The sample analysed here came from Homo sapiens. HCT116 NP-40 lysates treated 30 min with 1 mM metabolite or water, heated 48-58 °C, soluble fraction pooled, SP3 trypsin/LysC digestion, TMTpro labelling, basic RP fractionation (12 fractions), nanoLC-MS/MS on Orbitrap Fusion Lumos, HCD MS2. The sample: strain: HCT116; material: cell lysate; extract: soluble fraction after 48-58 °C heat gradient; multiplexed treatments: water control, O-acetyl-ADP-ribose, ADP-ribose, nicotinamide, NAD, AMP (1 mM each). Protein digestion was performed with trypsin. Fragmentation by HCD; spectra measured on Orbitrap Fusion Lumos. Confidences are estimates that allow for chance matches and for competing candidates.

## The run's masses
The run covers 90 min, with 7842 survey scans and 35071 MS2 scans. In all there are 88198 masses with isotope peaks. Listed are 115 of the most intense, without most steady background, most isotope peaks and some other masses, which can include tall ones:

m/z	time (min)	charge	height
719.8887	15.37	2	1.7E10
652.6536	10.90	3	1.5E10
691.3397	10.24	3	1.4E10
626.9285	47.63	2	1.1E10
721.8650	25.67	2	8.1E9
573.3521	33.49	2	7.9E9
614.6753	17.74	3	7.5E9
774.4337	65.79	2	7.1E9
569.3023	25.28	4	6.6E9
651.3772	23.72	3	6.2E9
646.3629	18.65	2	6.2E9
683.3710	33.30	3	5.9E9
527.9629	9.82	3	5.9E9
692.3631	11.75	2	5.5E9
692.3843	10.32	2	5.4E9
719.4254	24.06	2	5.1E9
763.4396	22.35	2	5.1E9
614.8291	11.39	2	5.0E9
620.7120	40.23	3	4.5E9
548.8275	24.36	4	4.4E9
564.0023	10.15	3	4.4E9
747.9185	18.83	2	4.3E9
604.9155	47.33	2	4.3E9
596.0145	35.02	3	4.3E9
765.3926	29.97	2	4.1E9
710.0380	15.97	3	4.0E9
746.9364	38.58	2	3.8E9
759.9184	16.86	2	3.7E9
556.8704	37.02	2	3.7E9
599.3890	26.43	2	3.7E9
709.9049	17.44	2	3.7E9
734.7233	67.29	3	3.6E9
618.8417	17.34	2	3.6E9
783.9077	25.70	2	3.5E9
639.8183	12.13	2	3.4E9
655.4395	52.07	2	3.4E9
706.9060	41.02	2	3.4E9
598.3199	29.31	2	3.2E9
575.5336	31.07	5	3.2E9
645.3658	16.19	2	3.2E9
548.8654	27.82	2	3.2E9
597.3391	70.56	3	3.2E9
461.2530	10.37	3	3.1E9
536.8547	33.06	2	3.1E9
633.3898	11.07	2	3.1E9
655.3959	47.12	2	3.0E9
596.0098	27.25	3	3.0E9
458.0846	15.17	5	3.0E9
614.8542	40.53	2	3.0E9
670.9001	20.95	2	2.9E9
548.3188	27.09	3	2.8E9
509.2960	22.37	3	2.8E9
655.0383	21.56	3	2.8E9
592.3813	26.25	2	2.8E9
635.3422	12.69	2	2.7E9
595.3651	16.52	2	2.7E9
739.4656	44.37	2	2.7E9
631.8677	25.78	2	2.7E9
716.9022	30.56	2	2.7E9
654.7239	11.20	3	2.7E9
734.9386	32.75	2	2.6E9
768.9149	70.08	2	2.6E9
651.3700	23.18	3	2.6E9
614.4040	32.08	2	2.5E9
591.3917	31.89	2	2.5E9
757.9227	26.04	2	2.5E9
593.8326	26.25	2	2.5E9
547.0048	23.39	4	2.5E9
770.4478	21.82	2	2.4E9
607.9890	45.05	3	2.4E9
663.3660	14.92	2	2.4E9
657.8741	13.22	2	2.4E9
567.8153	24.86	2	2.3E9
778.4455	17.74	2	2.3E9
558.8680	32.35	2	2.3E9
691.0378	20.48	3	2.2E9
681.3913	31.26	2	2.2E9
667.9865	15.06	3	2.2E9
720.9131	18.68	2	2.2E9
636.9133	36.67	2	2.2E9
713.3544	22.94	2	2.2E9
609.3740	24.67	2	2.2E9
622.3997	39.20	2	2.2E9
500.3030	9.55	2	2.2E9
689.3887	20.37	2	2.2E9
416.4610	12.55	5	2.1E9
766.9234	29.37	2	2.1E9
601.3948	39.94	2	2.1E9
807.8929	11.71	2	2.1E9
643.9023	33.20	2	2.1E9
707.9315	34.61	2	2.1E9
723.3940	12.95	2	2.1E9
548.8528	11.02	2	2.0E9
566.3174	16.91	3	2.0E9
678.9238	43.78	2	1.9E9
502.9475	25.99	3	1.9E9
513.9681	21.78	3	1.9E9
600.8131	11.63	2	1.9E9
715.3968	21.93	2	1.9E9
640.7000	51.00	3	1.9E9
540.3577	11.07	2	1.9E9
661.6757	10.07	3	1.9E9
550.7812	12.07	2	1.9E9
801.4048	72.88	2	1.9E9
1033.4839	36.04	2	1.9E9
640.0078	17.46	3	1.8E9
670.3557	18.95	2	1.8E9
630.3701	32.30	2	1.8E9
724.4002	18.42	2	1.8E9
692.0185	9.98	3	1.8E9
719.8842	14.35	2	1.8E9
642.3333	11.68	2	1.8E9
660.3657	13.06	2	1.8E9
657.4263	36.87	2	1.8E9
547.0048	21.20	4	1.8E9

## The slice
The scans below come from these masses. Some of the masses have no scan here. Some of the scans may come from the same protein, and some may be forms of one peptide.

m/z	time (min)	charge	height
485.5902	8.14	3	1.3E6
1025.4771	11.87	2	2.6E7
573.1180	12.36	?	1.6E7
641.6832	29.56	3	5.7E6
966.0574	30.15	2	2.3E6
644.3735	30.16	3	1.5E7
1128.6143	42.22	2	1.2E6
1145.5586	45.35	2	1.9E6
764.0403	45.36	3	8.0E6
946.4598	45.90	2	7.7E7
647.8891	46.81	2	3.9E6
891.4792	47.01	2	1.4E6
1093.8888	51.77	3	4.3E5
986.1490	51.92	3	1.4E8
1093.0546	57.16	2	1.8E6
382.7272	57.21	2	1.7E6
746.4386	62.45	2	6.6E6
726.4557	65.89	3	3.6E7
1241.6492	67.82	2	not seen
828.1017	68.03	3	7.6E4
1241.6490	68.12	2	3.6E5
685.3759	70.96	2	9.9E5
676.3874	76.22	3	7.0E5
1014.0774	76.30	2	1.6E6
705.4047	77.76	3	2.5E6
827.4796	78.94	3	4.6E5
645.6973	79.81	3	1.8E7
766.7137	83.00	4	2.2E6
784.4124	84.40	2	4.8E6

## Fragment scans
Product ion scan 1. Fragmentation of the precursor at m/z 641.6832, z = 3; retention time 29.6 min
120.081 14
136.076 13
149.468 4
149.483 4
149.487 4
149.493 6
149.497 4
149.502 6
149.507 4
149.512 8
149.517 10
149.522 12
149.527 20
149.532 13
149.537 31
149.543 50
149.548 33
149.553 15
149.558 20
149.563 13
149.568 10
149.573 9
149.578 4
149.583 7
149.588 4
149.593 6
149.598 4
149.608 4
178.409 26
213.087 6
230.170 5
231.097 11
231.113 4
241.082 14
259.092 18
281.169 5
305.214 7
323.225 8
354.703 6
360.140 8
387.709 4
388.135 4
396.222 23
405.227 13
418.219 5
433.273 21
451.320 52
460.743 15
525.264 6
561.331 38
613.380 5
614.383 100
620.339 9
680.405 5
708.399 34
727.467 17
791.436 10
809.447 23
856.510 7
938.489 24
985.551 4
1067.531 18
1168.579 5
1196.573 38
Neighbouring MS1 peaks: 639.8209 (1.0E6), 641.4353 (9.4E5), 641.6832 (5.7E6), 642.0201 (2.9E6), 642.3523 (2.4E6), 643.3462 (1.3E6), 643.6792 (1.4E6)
Interpretation: [TMTpro]-QQFTEEEIYK[TMTpro], probability 99%
Protein: RNA polymerase II-associated factor 1 homolog (PAF1, Q8N7H5)
Peak annotations:
immonium F	120.081
immonium Y	136.076
internal TE-18	213.087
internal TE	231.097
internal EE-18	241.082
internal EE	259.092
whole tag	305.214
internal TEE	360.140
internal EEE	388.135
b1	433.273
y1	451.320
b2	561.331
y2	614.383
a3	680.405
b3	708.399
y3	727.467
b4-18	791.436
b4	809.447
y4	856.510
b5	938.489
y5	985.551
b6	1067.531
a7	1168.579
b7	1196.573

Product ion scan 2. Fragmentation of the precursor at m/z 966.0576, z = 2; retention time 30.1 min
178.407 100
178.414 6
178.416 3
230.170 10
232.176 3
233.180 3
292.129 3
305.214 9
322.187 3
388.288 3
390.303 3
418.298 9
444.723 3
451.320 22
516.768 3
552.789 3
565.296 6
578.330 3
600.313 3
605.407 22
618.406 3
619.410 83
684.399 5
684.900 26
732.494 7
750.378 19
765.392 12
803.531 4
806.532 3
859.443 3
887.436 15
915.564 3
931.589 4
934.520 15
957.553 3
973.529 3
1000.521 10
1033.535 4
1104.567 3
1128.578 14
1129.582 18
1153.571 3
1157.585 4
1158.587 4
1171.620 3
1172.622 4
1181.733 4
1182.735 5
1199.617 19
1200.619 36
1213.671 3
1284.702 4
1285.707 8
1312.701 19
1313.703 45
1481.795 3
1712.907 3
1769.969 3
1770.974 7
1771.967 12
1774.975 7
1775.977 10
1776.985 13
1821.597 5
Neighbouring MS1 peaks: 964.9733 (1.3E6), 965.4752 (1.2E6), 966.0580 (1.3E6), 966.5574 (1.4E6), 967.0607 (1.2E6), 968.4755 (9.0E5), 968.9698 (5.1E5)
Interpretation: [TMTpro]-LC[Carbamidomethyl]GDHLQAIPAK[TMTpro], probability 99%
Protein: Isoform 1 of Uracil-DNA glycosylase (UNG, P13051-2)
Peak annotations:
whole tag	305.214
a1	390.303
b1	418.298
y1	451.320
b2	578.330
b8(2+)	600.313
y3	619.410
y4	732.494
b4	750.378
y5	803.531
a5	859.443
b5	887.436
y6	931.589
b6	1000.521
b7	1128.578
b7+i	1129.582
a8	1171.620
y8	1181.733
y8+i	1182.735
b8	1199.617
a9	1284.702
b9	1312.701

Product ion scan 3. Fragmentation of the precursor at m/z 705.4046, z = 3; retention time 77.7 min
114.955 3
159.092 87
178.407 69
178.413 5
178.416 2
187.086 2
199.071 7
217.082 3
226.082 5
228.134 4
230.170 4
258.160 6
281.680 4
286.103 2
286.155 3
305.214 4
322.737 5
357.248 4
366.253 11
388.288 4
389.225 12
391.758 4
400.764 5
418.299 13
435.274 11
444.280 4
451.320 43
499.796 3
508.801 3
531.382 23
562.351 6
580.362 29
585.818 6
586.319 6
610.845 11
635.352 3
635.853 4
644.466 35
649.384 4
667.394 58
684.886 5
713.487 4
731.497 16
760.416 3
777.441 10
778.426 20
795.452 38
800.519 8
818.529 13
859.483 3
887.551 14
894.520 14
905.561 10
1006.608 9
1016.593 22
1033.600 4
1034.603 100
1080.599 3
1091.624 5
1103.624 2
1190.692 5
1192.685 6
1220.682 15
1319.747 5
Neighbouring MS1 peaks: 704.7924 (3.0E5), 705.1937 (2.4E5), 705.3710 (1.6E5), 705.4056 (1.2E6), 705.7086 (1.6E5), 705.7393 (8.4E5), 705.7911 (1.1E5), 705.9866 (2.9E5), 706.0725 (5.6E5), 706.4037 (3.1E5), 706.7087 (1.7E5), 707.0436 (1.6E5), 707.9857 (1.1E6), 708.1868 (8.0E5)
Interpretation: [TMTpro]-LLLSSSEWVQSEK[TMTpro], probability 99%
Protein: Malonyl-CoA decarboxylase, mitochondrial (MLYCD, O95822)
Peak annotations:
immonium W	159.092
internal SE-18	199.071
internal SE	217.082
internal VQ	228.134
internal WV-28	258.160
y2-18(2+)	281.680
internal WV	286.155
whole tag	305.214
y4-18(2+)	389.225
b1	418.299
y1	451.320
b2	531.382
y2-18	562.351
y2	580.362
b3	644.466
y3-18	649.384
y3	667.394
b4-18	713.487
b4	731.497
y4-18	777.441
y4-17	778.426
y4	795.452
b5-18	800.519
b5	818.529
b6-18	887.551
y5	894.520
b6	905.561
a7	1006.608
b7-18	1016.593
b7	1034.603
y6	1080.599
a8	1192.685
b8	1220.682
b9	1319.747

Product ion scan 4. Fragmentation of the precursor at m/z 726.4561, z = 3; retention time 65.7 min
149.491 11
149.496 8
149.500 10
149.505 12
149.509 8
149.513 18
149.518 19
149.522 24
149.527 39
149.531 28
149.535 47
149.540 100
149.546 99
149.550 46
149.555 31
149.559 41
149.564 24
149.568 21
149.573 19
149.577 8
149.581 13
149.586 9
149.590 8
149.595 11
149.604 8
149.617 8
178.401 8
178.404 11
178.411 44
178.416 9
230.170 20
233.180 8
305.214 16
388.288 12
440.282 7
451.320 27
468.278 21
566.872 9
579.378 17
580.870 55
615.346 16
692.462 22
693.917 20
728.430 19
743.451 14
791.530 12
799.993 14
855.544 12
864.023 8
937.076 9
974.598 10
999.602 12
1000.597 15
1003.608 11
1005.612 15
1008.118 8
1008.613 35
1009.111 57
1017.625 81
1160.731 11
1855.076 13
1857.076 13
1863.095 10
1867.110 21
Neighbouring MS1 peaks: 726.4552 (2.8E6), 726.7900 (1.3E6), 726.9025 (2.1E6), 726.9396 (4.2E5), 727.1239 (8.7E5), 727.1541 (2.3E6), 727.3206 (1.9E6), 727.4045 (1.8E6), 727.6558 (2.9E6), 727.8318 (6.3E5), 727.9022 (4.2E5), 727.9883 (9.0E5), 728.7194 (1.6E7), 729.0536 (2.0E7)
Interpretation: [TMTpro]-YFLK[TMTpro]PEVLQK[TMTpro], probability 99%
Protein: Neutral cholesterol ester hydrolase 1 (NCEH1, Q6PIU2)
Peak annotations:
whole tag	305.214
a1	440.282
y1	451.320
b1	468.278
y2	579.378
b4(2+)	580.870
b2	615.346
y3	692.462
b6(2+)	693.917
b3	728.430
b7(2+)	743.451
y4	791.530
b8(2+)	799.993
y9(2+)	855.544
b9(2+)	864.023
y6-17	1000.597
y6	1017.625
b4	1160.731

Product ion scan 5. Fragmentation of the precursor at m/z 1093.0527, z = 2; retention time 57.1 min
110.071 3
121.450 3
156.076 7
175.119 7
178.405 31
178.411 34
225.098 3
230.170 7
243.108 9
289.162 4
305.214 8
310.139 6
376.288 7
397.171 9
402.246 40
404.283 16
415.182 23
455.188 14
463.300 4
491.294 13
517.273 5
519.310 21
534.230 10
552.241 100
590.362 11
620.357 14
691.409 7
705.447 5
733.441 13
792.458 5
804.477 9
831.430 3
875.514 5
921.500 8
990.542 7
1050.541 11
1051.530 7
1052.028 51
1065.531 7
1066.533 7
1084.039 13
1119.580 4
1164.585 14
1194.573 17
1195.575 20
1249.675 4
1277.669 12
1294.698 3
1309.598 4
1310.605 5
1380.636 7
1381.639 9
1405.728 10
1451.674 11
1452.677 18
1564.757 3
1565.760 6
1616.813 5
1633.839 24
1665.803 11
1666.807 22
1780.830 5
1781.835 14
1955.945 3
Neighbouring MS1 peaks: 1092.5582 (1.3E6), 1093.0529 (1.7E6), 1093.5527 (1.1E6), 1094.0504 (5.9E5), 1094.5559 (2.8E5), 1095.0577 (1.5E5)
Interpretation: [TMTpro]-VDTIAADESFSQVDLGGR via the M+1 peak, probability 90%
Protein: Ephrin type-B receptor 2 (EPHB2, P29323)
Peak annotations:
y1	175.119
y3	289.162
whole tag	305.214
a1	376.288
y4	402.246
b1	404.283
y5	517.273
b2	519.310
b3	620.357
a4	705.447
b4	733.441
b5	804.477
y8	831.430
b6	875.514
b7	990.542
y10	1065.531
y10+i	1066.533
p-17(2+)	1084.039
b8	1119.580
y11	1194.573
y11+i	1195.575
y12	1309.598
y12+i	1310.605
y13	1380.636
y13+i	1381.639
y14	1451.674
y14+i	1452.677
y15	1564.757
y15+i	1565.760
y16	1665.803
y16+i	1666.807
y17	1780.830
y17+i	1781.835

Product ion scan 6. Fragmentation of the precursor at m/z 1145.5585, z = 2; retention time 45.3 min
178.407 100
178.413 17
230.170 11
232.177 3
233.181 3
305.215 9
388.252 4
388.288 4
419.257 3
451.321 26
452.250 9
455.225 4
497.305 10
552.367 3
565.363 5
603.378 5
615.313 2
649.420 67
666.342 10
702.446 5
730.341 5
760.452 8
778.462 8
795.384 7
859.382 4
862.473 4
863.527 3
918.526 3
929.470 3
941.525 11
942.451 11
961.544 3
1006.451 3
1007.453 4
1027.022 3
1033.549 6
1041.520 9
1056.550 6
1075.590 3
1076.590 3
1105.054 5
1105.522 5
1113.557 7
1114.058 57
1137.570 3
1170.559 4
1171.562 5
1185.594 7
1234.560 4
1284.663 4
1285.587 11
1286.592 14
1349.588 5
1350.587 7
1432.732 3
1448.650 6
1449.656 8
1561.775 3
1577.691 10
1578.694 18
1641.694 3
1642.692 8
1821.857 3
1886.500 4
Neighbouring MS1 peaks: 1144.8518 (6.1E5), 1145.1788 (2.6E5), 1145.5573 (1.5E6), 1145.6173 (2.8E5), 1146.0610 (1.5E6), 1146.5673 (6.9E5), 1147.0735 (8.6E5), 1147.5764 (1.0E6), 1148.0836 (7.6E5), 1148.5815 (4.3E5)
Interpretation: [TMTpro]-M[Oxidation]YDEFVEDYEPTK[TMTpro], probability 99%
Protein: Ras-related protein Ral-A (RALA, P11233) (or a close relative)
Peak annotations:
whole tag	305.215
y1	451.321
b1	452.250
y2	552.367
b2	615.313
y3	649.420
b3-64	666.342
b3	730.341
y4-18	760.452
y4	778.462
b4-64	795.384
b4	859.382
y5	941.525
b5-64	942.451
b5	1006.451
b6-64	1041.520
y6	1056.550
b6	1105.522
p-64(2+)	1113.557
b7-64	1170.559
b7-64+i	1171.562
y7	1185.594
b7	1234.560
y8	1284.663
b8-64	1285.587
b8-64+i	1286.592
b8	1349.588
b8+i	1350.587
b9-64	1448.650
b9-64+i	1449.656
b10-64	1577.691
b10-64+i	1578.694
b10	1641.694

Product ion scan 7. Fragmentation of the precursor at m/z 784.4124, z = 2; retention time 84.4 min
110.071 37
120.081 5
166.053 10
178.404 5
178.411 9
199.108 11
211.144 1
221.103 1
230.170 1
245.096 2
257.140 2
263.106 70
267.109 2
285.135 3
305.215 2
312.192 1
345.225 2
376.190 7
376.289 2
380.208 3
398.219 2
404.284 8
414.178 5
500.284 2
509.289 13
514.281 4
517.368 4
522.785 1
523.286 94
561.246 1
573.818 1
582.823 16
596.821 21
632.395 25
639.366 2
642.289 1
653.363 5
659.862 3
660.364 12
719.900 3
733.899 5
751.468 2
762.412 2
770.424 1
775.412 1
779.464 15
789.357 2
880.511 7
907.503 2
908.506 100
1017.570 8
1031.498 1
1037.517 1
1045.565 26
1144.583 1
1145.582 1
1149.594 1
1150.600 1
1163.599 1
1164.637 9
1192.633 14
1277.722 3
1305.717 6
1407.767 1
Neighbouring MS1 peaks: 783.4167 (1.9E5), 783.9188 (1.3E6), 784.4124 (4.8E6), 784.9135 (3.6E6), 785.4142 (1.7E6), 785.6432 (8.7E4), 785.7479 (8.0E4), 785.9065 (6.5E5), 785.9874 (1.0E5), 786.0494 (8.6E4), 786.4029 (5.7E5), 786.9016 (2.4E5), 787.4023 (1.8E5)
Interpretation: [TMTpro]-VLDFEHFLPM[Oxidation], probability 98%
Protein: Myosin light polypeptide 6 (MYL6, P60660)
Peak annotations:
immonium H	110.071
immonium F	120.081
y1	166.053
y2-64	199.108
internal LP	211.144
y2-18	245.096
internal HF-28	257.140
y2	263.106
internal EH	267.109
internal HF	285.135
whole tag	305.215
y3-64	312.192
y3	376.190
a1	376.289
internal HFL	398.219
b1	404.284
internal FEH	414.178
b6-18(2+)	514.281
b2	517.368
b6(2+)	523.286
internal FEHF	561.246
b7(2+)	596.821
b3	632.395
b8(2+)	653.363
a4	751.468
p-18(2+)	775.412
b4	779.464
y6	789.357
a5	880.511
b5	908.506
a6	1017.570
b6	1045.565
a7	1164.637
b7	1192.633
a8	1277.722
b8	1305.717

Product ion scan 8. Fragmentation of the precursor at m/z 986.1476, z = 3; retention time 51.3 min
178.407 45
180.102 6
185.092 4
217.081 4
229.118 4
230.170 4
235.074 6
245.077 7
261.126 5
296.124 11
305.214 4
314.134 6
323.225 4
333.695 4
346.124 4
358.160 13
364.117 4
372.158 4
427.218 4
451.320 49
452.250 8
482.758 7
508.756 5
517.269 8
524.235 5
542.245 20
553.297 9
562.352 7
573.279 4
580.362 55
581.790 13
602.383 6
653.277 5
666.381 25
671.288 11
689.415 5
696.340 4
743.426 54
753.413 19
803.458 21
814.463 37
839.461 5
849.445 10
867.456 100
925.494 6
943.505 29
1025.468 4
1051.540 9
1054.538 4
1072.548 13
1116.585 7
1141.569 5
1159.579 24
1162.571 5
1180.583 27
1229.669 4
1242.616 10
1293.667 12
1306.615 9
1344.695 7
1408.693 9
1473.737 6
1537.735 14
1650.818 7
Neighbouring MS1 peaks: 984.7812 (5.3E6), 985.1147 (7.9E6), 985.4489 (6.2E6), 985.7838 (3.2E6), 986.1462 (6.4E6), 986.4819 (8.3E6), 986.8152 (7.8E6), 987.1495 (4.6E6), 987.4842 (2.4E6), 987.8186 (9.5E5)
Interpretation: [TMTpro]-M[Oxidation]TLSNPSELDELM[Oxidation]SEEAYEK[TMTpro], probability 99%
Protein: Glycine cleavage system H protein, mitochondrial (GCSH, P23434)
Peak annotations:
internal PS	185.092
internal SE	217.081
internal LD	229.118
internal M[Oxidation]S	235.074
internal DE	245.077
internal LM[Oxidation]	261.126
internal PSE-18	296.124
whole tag	305.214
internal PSE	314.134
internal SEE	346.124
internal ELD	358.160
internal M[Oxidation]SE	364.117
internal PSEL	427.218
y1	451.320
b1	452.250
internal PSELD	542.245
b2	553.297
y2-18	562.352
y2	580.362
b3-64	602.383
b3	666.381
internal PSELDE	671.288
b4-64	689.415
y3	743.426
b4	753.413
b5-64	803.458
y4	814.463
a5	839.461
b5-18	849.445
b5	867.456
y5-18	925.494
y5	943.505
b7	1051.540
y6-18	1054.538
y6	1072.548
b8-64	1116.585
y7-18	1141.569
y7	1159.579
b8-18	1162.571
b8	1180.583
b9-64	1229.669
y8-64	1242.616
b9	1293.667
y8	1306.615
b10-64	1344.695
b10	1408.693
b11-64	1473.737
b11	1537.735
b12	1650.818

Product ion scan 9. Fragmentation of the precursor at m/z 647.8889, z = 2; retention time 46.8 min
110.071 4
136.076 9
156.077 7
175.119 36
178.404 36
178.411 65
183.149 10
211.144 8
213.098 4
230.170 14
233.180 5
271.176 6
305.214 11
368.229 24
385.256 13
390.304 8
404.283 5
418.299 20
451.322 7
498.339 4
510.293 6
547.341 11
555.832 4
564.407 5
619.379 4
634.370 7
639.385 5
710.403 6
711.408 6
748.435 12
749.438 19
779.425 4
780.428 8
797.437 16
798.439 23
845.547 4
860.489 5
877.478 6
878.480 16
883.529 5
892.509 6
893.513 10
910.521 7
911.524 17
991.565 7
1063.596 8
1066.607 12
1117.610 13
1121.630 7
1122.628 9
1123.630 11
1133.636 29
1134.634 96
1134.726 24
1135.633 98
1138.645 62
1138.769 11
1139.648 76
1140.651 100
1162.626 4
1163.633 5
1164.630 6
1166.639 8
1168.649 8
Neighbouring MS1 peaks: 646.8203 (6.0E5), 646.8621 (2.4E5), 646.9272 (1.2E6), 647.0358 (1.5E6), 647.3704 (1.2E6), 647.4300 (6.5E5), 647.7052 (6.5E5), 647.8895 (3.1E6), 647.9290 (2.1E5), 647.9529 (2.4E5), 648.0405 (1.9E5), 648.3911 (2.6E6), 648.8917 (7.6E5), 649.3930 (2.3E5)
Interpretation: [TMTpro]-IEYSIPLR, probability 99%
Protein: Probable C-mannosyltransferase DPY19L4 (DPY19L4, Q7Z388)
Peak annotations:
immonium Y	136.076
y1	175.119
y2-17	271.176
whole tag	305.214
y3-17	368.229
y3	385.256
a1	390.304
b1	418.299
y4	498.339
b2	547.341
b3	710.403
y6	748.435
b4-18	779.425
b4	797.437
y7	877.478
b5-18	892.509
b5	910.521

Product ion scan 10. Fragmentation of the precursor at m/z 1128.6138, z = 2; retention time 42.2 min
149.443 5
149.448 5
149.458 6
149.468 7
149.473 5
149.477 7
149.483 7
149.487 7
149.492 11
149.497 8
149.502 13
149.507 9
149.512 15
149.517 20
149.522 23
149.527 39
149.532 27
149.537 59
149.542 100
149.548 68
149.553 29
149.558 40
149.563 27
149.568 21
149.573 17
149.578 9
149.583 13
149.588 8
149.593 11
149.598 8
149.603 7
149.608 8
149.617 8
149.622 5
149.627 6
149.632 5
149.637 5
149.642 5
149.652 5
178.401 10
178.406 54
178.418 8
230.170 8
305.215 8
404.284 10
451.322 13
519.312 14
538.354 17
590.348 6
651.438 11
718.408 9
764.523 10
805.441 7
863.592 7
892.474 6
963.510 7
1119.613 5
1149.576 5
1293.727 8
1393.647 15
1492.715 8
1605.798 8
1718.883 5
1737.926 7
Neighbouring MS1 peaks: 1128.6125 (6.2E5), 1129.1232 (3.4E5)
Interpretation: [TMTpro]-VDAQSSAGEEDVLLSK[TMTpro], probability 99%
Protein: Ubiquitin carboxyl-terminal hydrolase 32 (USP32, Q8NFA0)
Peak annotations:
whole tag	305.215
b1	404.284
y1	451.322
b2	519.312
y2	538.354
b3	590.348
y3	651.438
b4	718.408
y4	764.523
b5	805.441
y5	863.592
b6	892.474
b7	963.510
p-18(2+)	1119.613
b9	1149.576
y9	1293.727
b11	1393.647
b12	1492.715
b13	1605.798
b14	1718.883
y14	1737.926

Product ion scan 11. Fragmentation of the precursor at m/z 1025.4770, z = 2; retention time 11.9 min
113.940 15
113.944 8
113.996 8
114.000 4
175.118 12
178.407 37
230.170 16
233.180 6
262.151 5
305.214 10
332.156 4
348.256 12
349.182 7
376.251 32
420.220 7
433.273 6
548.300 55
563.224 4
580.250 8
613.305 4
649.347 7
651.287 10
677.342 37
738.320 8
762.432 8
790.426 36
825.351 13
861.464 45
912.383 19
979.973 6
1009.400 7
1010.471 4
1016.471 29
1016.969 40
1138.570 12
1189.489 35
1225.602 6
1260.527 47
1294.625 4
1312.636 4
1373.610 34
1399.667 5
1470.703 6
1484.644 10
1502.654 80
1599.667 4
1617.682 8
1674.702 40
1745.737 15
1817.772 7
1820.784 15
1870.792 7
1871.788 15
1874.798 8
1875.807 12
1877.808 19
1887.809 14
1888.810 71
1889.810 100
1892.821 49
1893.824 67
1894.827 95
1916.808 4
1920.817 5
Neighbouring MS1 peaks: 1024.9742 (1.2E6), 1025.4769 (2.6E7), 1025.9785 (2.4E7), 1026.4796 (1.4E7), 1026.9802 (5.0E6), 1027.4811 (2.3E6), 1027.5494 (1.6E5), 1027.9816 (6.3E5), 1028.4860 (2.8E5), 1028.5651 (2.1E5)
Interpretation: [TMTpro]-AGDELAYNSSSAC[Carbamidomethyl]ASSR, probability 99%
Protein: CDK2-associated and cullin domain-containing protein 1 (CACUL1, Q86Y37)
Peak annotations:
y1	175.118
y2	262.151
whole tag	305.214
y3-17	332.156
a1	348.256
y3	349.182
b1	376.251
y4	420.220
b2	433.273
b3	548.300
y5-17	563.224
y5	580.250
a4	649.347
y6	651.287
b4	677.342
y7	738.320
a5	762.432
b5	790.426
y8	825.351
b6	861.464
y9	912.383
y10-17	1009.400
p-18(2+)	1016.471
p-17(2+)	1016.969
b8	1138.570
y11	1189.489
b9	1225.602
y12	1260.527
b10-18	1294.625
b10	1312.636
y13	1373.610
b11	1399.667
b12	1470.703
y14-18	1484.644
y14	1502.654
y15-18	1599.667
y15	1617.682
y16	1674.702

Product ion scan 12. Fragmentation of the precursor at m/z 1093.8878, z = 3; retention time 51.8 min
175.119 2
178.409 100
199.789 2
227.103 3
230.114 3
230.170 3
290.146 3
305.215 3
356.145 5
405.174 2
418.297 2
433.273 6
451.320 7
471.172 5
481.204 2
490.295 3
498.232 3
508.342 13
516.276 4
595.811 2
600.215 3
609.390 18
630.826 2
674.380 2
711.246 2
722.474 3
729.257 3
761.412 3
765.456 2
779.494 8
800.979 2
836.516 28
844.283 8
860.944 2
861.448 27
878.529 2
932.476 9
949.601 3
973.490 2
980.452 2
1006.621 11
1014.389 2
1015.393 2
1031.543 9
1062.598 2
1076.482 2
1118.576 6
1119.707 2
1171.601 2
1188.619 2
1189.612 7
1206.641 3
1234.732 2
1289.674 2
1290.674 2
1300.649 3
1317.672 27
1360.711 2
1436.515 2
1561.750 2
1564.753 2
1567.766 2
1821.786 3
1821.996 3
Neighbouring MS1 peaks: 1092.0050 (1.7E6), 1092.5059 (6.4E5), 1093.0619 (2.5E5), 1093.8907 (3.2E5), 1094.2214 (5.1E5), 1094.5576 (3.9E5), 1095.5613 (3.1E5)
Interpretation: [TMTpro]-QGPSSGNVSAQPEEDEEDLGIGGLTGK[TMTpro], probability 99%
Protein: Gamma-tubulin complex component 4 (TUBGCP4, Q9UGJ1)
Peak annotations:
internal PE	227.103
whole tag	305.215
internal PEE	356.145
b1	433.273
y1	451.320
internal PEED	471.172
b2	490.295
y2	508.342
internal PEEDE	600.215
y3	609.390
b4	674.380
y4	722.474
internal PEEDEE	729.257
b5	761.412
y5	779.494
y6	836.516
b7	932.476
y7	949.601
y16-17(2+)	973.490
y8	1006.621
b8	1031.543
b9	1118.576
y9	1119.707
b10-18	1171.601
b10	1189.612
y10	1234.732
a11	1289.674
a11+i	1290.674
b11-17	1300.649
b11	1317.672

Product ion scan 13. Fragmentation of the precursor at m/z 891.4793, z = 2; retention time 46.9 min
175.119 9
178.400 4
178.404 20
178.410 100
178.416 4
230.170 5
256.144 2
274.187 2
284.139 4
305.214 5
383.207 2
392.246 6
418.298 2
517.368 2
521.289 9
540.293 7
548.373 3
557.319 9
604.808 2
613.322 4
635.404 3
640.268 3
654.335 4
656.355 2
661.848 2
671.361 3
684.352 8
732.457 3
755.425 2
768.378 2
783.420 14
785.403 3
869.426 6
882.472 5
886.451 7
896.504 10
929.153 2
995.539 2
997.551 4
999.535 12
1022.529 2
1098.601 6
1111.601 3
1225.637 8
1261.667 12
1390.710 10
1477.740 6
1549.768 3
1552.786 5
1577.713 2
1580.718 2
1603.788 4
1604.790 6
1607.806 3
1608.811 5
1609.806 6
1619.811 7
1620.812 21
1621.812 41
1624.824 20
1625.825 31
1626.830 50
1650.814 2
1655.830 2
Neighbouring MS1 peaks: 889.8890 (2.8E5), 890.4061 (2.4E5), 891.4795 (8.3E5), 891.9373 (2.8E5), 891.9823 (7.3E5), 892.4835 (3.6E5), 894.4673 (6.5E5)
Interpretation: [TMTpro]-SEYVITNNPWVR, probability 99%
Protein: NBAS subunit of NRZ tethering complex (NBAS, A2RRP1)
Peak annotations:
y1	175.119
y2	274.187
whole tag	305.214
internal PWV	383.207
b1	392.246
b2	521.289
y4-17	540.293
y4	557.319
y5-17	654.335
a3	656.355
y5	671.361
b3	684.352
a4	755.425
y6-17	768.378
b4	783.420
y6	785.403
y7-17	869.426
p-18(2+)	882.472
y7	886.451
b5	896.504
b6	997.551
y8	999.535
y9	1098.601
b7	1111.601
b8	1225.637
y10	1261.667
y11	1390.710

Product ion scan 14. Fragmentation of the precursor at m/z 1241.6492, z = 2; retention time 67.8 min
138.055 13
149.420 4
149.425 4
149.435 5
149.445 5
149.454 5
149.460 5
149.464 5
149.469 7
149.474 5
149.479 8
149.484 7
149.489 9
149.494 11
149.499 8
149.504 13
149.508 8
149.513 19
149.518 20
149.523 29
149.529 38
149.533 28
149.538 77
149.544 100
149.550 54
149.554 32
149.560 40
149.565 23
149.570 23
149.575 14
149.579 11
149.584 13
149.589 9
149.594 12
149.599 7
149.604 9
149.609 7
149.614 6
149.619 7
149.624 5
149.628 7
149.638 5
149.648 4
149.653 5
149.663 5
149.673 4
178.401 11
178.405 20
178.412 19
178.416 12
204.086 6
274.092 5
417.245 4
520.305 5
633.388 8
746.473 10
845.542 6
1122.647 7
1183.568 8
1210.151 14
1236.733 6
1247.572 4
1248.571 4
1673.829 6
Interpretation: [TMTpro]-TNLIVNYLPQNM[Oxidation]TQDELR, probability 90%
Protein: ELAV-like protein 1 (ELAVL1, Q15717)
Peak annotations:
y3	417.245
b2	520.305
b3	633.388
b4	746.473
b5	845.542
b7	1122.647
y10-64	1183.568
y10	1247.572
y10+i	1248.571

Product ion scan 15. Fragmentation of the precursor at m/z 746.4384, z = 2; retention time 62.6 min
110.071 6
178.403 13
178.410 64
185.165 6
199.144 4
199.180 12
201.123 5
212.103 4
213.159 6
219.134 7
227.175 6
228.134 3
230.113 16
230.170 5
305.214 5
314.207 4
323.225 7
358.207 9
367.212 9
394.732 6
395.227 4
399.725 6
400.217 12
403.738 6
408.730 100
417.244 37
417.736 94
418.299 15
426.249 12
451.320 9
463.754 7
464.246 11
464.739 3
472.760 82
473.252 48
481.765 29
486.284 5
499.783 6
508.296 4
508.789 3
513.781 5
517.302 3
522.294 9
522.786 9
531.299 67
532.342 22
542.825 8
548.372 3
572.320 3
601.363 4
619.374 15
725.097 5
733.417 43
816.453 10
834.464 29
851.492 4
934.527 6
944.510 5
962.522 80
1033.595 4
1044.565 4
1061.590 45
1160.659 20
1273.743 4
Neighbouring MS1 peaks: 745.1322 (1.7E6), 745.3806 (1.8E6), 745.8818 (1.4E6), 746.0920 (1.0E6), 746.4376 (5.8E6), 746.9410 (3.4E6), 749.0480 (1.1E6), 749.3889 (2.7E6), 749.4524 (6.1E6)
Interpretation: [TMTpro]-LNSNTQVVLLS, probability 99%
Protein: Eukaryotic initiation factor 4A-I (EIF4A1, P60842)
Peak annotations:
y2-18	201.123
y2	219.134
whole tag	305.214
y3-18	314.207
b1	418.299
b2	532.342
b3-18	601.363
b3	619.374
b4	733.417
b5-18	816.453
b5	834.464
a6	934.527
b6-18	944.510
b6	962.522
a7	1033.595
b7-17	1044.565
b7	1061.590
b8	1160.659
b9	1273.743

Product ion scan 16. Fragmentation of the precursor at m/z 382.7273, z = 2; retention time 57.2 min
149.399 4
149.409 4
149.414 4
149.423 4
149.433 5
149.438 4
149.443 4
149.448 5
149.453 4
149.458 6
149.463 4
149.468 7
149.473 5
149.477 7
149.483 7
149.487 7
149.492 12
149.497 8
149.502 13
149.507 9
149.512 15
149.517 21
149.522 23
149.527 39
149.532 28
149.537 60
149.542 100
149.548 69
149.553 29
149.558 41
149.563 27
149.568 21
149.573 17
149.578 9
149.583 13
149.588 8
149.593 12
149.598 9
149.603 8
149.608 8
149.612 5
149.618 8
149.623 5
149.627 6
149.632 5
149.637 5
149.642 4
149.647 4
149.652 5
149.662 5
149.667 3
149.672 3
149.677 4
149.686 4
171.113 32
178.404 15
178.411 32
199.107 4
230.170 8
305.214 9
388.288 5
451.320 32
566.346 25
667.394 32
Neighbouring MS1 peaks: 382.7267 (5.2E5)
Interpretation: no confident match

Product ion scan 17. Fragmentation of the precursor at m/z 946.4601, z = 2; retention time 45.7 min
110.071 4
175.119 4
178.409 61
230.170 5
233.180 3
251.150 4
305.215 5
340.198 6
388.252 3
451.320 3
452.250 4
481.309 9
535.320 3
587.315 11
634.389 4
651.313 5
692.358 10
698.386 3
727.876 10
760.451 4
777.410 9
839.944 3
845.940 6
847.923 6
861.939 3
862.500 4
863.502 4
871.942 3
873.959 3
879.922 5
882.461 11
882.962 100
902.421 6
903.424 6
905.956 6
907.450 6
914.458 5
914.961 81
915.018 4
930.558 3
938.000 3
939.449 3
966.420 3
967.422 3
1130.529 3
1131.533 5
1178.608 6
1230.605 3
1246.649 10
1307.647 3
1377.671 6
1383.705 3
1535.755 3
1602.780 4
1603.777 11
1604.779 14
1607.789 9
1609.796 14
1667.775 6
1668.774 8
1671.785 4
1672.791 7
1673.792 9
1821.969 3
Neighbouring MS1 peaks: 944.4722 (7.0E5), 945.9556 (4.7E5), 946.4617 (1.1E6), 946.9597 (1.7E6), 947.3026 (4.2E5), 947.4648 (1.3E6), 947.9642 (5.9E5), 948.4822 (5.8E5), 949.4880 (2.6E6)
Interpretation: [TMTpro]-M[Oxidation]FVLDEADEM[Oxidation]LSR, probability 90%
Protein: Eukaryotic initiation factor 4A-I (EIF4A1, P60842) (or a close relative)
Peak annotations:
y1	175.119
whole tag	305.215
b1	452.250
b2-64	535.320
y5-64	587.315
b3-64	634.389
y5	651.313
b3	698.386
b5-64	862.500
b5-64+i	863.502
y8-64	902.421
y8-64+i	903.424
p-64(2+)	914.458
y8	966.420
y8+i	967.422
y10-64	1130.529

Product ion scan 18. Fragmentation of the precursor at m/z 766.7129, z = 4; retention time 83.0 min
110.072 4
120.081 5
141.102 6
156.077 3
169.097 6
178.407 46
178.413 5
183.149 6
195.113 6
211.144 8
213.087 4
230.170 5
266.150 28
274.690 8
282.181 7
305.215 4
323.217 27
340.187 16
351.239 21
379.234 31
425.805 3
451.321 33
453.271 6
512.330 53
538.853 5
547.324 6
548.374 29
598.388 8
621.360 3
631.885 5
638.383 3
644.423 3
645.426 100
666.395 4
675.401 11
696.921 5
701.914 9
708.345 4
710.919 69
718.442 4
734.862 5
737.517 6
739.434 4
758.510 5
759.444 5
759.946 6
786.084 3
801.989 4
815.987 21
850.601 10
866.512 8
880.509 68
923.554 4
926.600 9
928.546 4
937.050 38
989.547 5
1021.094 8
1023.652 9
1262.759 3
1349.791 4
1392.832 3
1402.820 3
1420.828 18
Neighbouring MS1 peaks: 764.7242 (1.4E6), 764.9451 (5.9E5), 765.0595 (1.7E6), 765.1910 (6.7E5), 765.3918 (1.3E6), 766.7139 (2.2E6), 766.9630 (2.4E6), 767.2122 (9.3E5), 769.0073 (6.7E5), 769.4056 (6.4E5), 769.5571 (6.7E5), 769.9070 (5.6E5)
Interpretation: [TMTpro]-K[TMTpro]LPEGESAPLELPAPPALPPK[TMTpro], probability 99%
Protein: Zinc finger and BTB domain-containing protein 9 (ZBTB9, Q96C00)
Peak annotations:
internal AP-28	141.102
internal AP	169.097
internal LP-28	183.149
internal PP	195.113
internal LP	211.144
internal PAP	266.150
y2(2+)	274.690
internal APL	282.181
whole tag	305.215
y3(2+)	323.217
internal LPE	340.187
internal LPAP	379.234
b2(2+)	425.805
y1	451.321
internal PLEL	453.271
y7(2+)	512.330
b4(2+)	538.853
internal PAPPAL	547.324
y2	548.374
internal PLELPA	621.360
b6(2+)	631.885
y3	645.426
b7-18(2+)	666.395
b7(2+)	675.401
b8-18(2+)	701.914
b8(2+)	710.919
b1	737.517
y4	758.510
b9(2+)	759.444
b9(2+)+i	759.946
b10(2+)	815.987
b2	850.601
b11(2+)	880.509
y6	926.600
b12-17(2+)	928.546
b12(2+)	937.050
b14(2+)	1021.094
y7	1023.652
b6	1262.759
b7	1349.791
a8	1392.832
b8-18	1402.820
b8	1420.828

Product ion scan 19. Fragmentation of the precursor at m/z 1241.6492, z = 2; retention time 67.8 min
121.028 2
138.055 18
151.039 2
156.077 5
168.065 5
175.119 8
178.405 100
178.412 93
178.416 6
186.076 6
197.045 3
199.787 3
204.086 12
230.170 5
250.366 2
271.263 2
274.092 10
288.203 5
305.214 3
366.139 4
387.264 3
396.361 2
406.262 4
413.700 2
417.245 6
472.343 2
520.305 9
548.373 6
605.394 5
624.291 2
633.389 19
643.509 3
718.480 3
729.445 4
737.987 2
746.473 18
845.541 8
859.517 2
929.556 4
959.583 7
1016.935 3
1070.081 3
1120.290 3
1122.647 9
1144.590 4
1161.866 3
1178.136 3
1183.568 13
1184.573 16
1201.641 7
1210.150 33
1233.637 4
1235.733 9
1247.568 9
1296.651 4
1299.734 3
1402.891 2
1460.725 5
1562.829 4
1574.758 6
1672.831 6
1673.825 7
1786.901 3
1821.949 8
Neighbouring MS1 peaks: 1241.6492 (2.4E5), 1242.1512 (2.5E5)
Same precursor as scan 14 and at about the same time. Recurring here: that scan's b2, b3, b4, b5, b7, y3 and y10.
Interpretation: [TMTpro]-TNLIVNYLPQNM[Oxidation]TQDELR, probability 99%
Protein: ELAV-like protein 1 (ELAVL1, Q15717)
Peak annotations:
y1	175.119
y2	288.203
whole tag	305.214
b1	406.262
y3	417.245
b2	520.305
a3	605.394
y10(2+)	624.291
b3	633.389
a4	718.480
b4-17	729.445
b4	746.473
b5	845.541
b6	959.583
b7	1122.647
y10-64	1183.568
y10-64+i	1184.573
b8	1235.733
y10	1247.568
y11-64	1296.651
y14-64	1672.831
y14-64+i	1673.825

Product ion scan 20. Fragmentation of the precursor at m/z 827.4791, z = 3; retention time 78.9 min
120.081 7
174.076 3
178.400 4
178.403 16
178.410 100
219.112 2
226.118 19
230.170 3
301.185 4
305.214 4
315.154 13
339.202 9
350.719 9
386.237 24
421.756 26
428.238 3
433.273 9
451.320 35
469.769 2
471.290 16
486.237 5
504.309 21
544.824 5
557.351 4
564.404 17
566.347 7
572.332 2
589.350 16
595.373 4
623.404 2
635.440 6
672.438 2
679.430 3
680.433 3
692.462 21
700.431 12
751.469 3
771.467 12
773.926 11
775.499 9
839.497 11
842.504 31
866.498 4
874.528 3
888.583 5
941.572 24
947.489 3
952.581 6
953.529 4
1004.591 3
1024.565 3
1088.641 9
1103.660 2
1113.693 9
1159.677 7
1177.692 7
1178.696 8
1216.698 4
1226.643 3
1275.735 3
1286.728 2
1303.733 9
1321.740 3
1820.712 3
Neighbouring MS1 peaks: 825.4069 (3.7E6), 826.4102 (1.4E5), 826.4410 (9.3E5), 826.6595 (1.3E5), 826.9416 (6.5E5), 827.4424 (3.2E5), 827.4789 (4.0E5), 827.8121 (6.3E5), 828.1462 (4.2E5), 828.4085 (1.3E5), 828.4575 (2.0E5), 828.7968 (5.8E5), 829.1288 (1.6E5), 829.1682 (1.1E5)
Interpretation: [TMTpro]-QAPVAAVFAGSPQLM[Oxidation]GAIK[TMTpro], probability 99%
Protein: Probable C-mannosyltransferase DPY19L4 (DPY19L4, Q7Z388)
Peak annotations:
immonium F	120.081
internal FA	219.112
internal PQ	226.118
whole tag	305.214
internal PQL	339.202
b1	433.273
y1	451.320
internal PQLM[Oxidation]	486.237
b2	504.309
y8-64(2+)	557.351
y2	564.404
y8(2+)	589.350
y3	635.440
a4	672.438
y4	692.462
b4	700.431
b5	771.467
y5-64	775.499
y5	839.497
b6	842.504
y6-64	888.583
b7	941.572
y6	952.581
b8	1088.641
y8-64	1113.693
b9	1159.677
y8	1177.692
y8+i	1178.696
b10	1216.698
a11	1275.735
b11	1303.733
y10	1321.740

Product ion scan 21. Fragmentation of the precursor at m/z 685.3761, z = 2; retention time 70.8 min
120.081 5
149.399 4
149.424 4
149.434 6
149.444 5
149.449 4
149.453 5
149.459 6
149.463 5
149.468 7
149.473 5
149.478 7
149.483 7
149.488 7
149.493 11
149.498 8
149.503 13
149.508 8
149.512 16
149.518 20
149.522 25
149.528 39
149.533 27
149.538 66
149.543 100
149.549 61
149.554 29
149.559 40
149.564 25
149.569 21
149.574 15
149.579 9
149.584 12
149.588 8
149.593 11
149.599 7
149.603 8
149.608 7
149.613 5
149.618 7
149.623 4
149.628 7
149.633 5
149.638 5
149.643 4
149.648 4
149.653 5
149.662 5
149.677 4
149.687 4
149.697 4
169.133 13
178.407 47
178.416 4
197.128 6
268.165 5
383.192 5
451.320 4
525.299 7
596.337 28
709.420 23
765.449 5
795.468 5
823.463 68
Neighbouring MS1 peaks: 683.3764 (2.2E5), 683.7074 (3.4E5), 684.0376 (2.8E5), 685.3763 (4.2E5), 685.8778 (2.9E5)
Interpretation: none found

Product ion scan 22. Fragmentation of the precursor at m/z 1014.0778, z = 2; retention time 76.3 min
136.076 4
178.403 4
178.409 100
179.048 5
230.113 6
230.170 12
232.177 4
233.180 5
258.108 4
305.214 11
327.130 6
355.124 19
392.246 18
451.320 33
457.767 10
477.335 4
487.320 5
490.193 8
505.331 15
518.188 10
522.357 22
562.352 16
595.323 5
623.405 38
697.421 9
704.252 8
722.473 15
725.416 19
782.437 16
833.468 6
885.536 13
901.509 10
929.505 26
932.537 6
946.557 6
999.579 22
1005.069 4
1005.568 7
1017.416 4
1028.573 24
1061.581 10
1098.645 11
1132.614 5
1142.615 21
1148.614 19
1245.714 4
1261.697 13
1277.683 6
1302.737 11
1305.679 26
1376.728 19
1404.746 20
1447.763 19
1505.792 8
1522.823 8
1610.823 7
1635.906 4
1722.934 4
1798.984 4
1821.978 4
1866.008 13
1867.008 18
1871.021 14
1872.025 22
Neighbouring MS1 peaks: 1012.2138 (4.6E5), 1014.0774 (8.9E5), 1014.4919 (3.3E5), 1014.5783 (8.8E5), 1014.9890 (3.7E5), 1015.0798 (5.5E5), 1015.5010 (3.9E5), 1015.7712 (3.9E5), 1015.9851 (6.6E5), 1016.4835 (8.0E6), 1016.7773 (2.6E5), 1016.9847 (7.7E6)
Interpretation: [TMTpro]-SLGYGFVNYVTAK[TMTpro], probability 99%
Protein: ELAV-like protein 1 (ELAVL1, Q15717)
Peak annotations:
immonium Y	136.076
whole tag	305.214
b1	392.246
y1	451.320
a2	477.335
b2-18	487.320
b2	505.331
y2	522.357
b3	562.352
y3	623.405
a4	697.421
y4	722.473
b4	725.416
b5	782.437
y5	885.536
a6	901.509
b6	929.505
y6	999.579
p-18(2+)	1005.069
p-17(2+)	1005.568
b7	1028.573
y7	1098.645
b8	1142.615
y8	1245.714
a9	1277.683
y9	1302.737
b9	1305.679
b10	1404.746
b11	1505.792
y11	1522.823
y12	1635.906

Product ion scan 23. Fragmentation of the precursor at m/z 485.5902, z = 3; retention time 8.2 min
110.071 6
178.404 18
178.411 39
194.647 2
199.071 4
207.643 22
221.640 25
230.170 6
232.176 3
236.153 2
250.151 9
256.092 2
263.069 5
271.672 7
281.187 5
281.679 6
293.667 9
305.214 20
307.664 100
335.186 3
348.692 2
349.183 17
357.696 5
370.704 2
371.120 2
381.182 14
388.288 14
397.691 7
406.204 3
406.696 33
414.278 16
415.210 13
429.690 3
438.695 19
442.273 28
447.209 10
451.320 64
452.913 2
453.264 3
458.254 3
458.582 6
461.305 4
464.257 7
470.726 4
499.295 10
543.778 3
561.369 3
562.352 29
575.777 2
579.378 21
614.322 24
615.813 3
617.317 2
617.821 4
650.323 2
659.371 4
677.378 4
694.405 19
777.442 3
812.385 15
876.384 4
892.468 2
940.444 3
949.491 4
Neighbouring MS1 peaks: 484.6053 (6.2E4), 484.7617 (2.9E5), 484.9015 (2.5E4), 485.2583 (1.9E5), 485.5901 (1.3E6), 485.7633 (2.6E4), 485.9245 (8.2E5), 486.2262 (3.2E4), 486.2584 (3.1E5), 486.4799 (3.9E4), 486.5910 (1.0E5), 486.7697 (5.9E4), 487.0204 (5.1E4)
Interpretation: [TMTpro]-HGDM[Oxidation]DQK[TMTpro], probability 99%
Protein: Eukaryotic initiation factor 4A-I (EIF4A1, P60842) (or a close relative)
Peak annotations:
immonium H	110.071
b1(2+)	221.640
b2(2+)	250.151
internal DM[Oxidation]	263.069
y2-17(2+)	281.679
whole tag	305.214
b3(2+)	307.664
b4(2+)	381.182
a1	414.278
b5-18(2+)	429.690
b5(2+)	438.695
b1	442.273
y1	451.320
p-64(3+)	464.257
b2	499.295
y2-18	561.369
y2-17	562.352
y2	579.378
b3	614.322
y3-17	677.378
y3	694.405
y4-64	777.442
b5-64	812.385
b5	876.384
y5-64	892.468
b6-64	940.444
y6-64	949.491

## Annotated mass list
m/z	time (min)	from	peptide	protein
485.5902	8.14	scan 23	[TMTpro]-HGDM[Oxidation]DQK[TMTpro]	EIF4A1 (or a close relative)
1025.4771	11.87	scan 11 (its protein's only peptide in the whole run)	[TMTpro]-AGDELAYNSSSAC[Carbamidomethyl]ASSR	CACUL1 (rests on one peptide)
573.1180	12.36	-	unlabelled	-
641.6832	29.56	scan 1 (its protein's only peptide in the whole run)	[TMTpro]-QQFTEEEIYK[TMTpro]	PAF1 (rests on one peptide)
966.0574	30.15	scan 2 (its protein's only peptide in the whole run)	[TMTpro]-LC[Carbamidomethyl]GDHLQAIPAK[TMTpro]	UNG (rests on one peptide)
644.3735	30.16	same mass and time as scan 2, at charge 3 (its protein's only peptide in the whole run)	[TMTpro]-LC[Carbamidomethyl]GDHLQAIPAK[TMTpro]	UNG (rests on one peptide)
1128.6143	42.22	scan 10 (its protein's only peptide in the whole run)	[TMTpro]-VDAQSSAGEEDVLLSK[TMTpro]	USP32 (rests on one peptide)
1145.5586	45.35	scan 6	[TMTpro]-M[Oxidation]YDEFVEDYEPTK[TMTpro]	RALA (or a close relative)
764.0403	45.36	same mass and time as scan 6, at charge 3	[TMTpro]-M[Oxidation]YDEFVEDYEPTK[TMTpro]	RALA (or a close relative)
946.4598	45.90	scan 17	[TMTpro]-M[Oxidation]FVLDEADEM[Oxidation]LSR	EIF4A1 (or a close relative)
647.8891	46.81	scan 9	[TMTpro]-IEYSIPLR	DPY19L4
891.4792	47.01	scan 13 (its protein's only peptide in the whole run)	[TMTpro]-SEYVITNNPWVR	NBAS (rests on one peptide)
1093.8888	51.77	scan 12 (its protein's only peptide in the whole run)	[TMTpro]-QGPSSGNVSAQPEEDEEDLGIGGLTGK[TMTpro]	TUBGCP4 (rests on one peptide)
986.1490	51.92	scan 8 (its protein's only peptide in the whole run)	[TMTpro]-M[Oxidation]TLSNPSELDELM[Oxidation]SEEAYEK[TMTpro]	GCSH (rests on one peptide)
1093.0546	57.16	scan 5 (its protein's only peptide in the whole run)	[TMTpro]-VDTIAADESFSQVDLGGR via the M+1 peak	EPHB2 (rests on one peptide)
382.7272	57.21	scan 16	unlabelled	-
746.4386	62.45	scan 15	[TMTpro]-LNSNTQVVLLS	EIF4A1
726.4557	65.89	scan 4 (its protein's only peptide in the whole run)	[TMTpro]-YFLK[TMTpro]PEVLQK[TMTpro]	NCEH1 (rests on one peptide)
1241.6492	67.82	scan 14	[TMTpro]-TNLIVNYLPQNM[Oxidation]TQDELR	ELAVL1
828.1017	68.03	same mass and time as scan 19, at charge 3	[TMTpro]-TNLIVNYLPQNM[Oxidation]TQDELR	ELAVL1
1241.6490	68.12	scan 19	[TMTpro]-TNLIVNYLPQNM[Oxidation]TQDELR	ELAVL1
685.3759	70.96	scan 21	unlabelled	-
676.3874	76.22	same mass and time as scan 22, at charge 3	[TMTpro]-SLGYGFVNYVTAK[TMTpro]	ELAVL1
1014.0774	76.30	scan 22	[TMTpro]-SLGYGFVNYVTAK[TMTpro]	ELAVL1
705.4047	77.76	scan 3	[TMTpro]-LLLSSSEWVQSEK[TMTpro]	MLYCD
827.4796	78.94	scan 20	[TMTpro]-QAPVAAVFAGSPQLM[Oxidation]GAIK[TMTpro]	DPY19L4
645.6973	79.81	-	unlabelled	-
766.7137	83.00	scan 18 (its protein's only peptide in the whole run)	[TMTpro]-K[TMTpro]LPEGESAPLELPAPPALPPK[TMTpro]	ZBTB9 (rests on one peptide)
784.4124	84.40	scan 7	[TMTpro]-VLDFEHFLPM[Oxidation]	MYL6

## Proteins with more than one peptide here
- Scans 9 and 20: 2 peptides of Probable C-mannosyltransferase DPY19L4 (DPY19L4, Q7Z388). These scans cover residues 210-217 and 574-592 of its 723 residues.
- Scans 14, 19 and 22: 2 peptides of ELAV-like protein 1 (ELAVL1, Q15717). These scans cover residues 20-37 and 60-72 of its 326 residues.
- Scans 15, 17 and 23: 3 peptides of Eukaryotic initiation factor 4A-I (EIF4A1, P60842). These scans cover residues 178-190, 203-213 and 303-309 of its 406 residues. 2 of the peptides could also come from a close relative.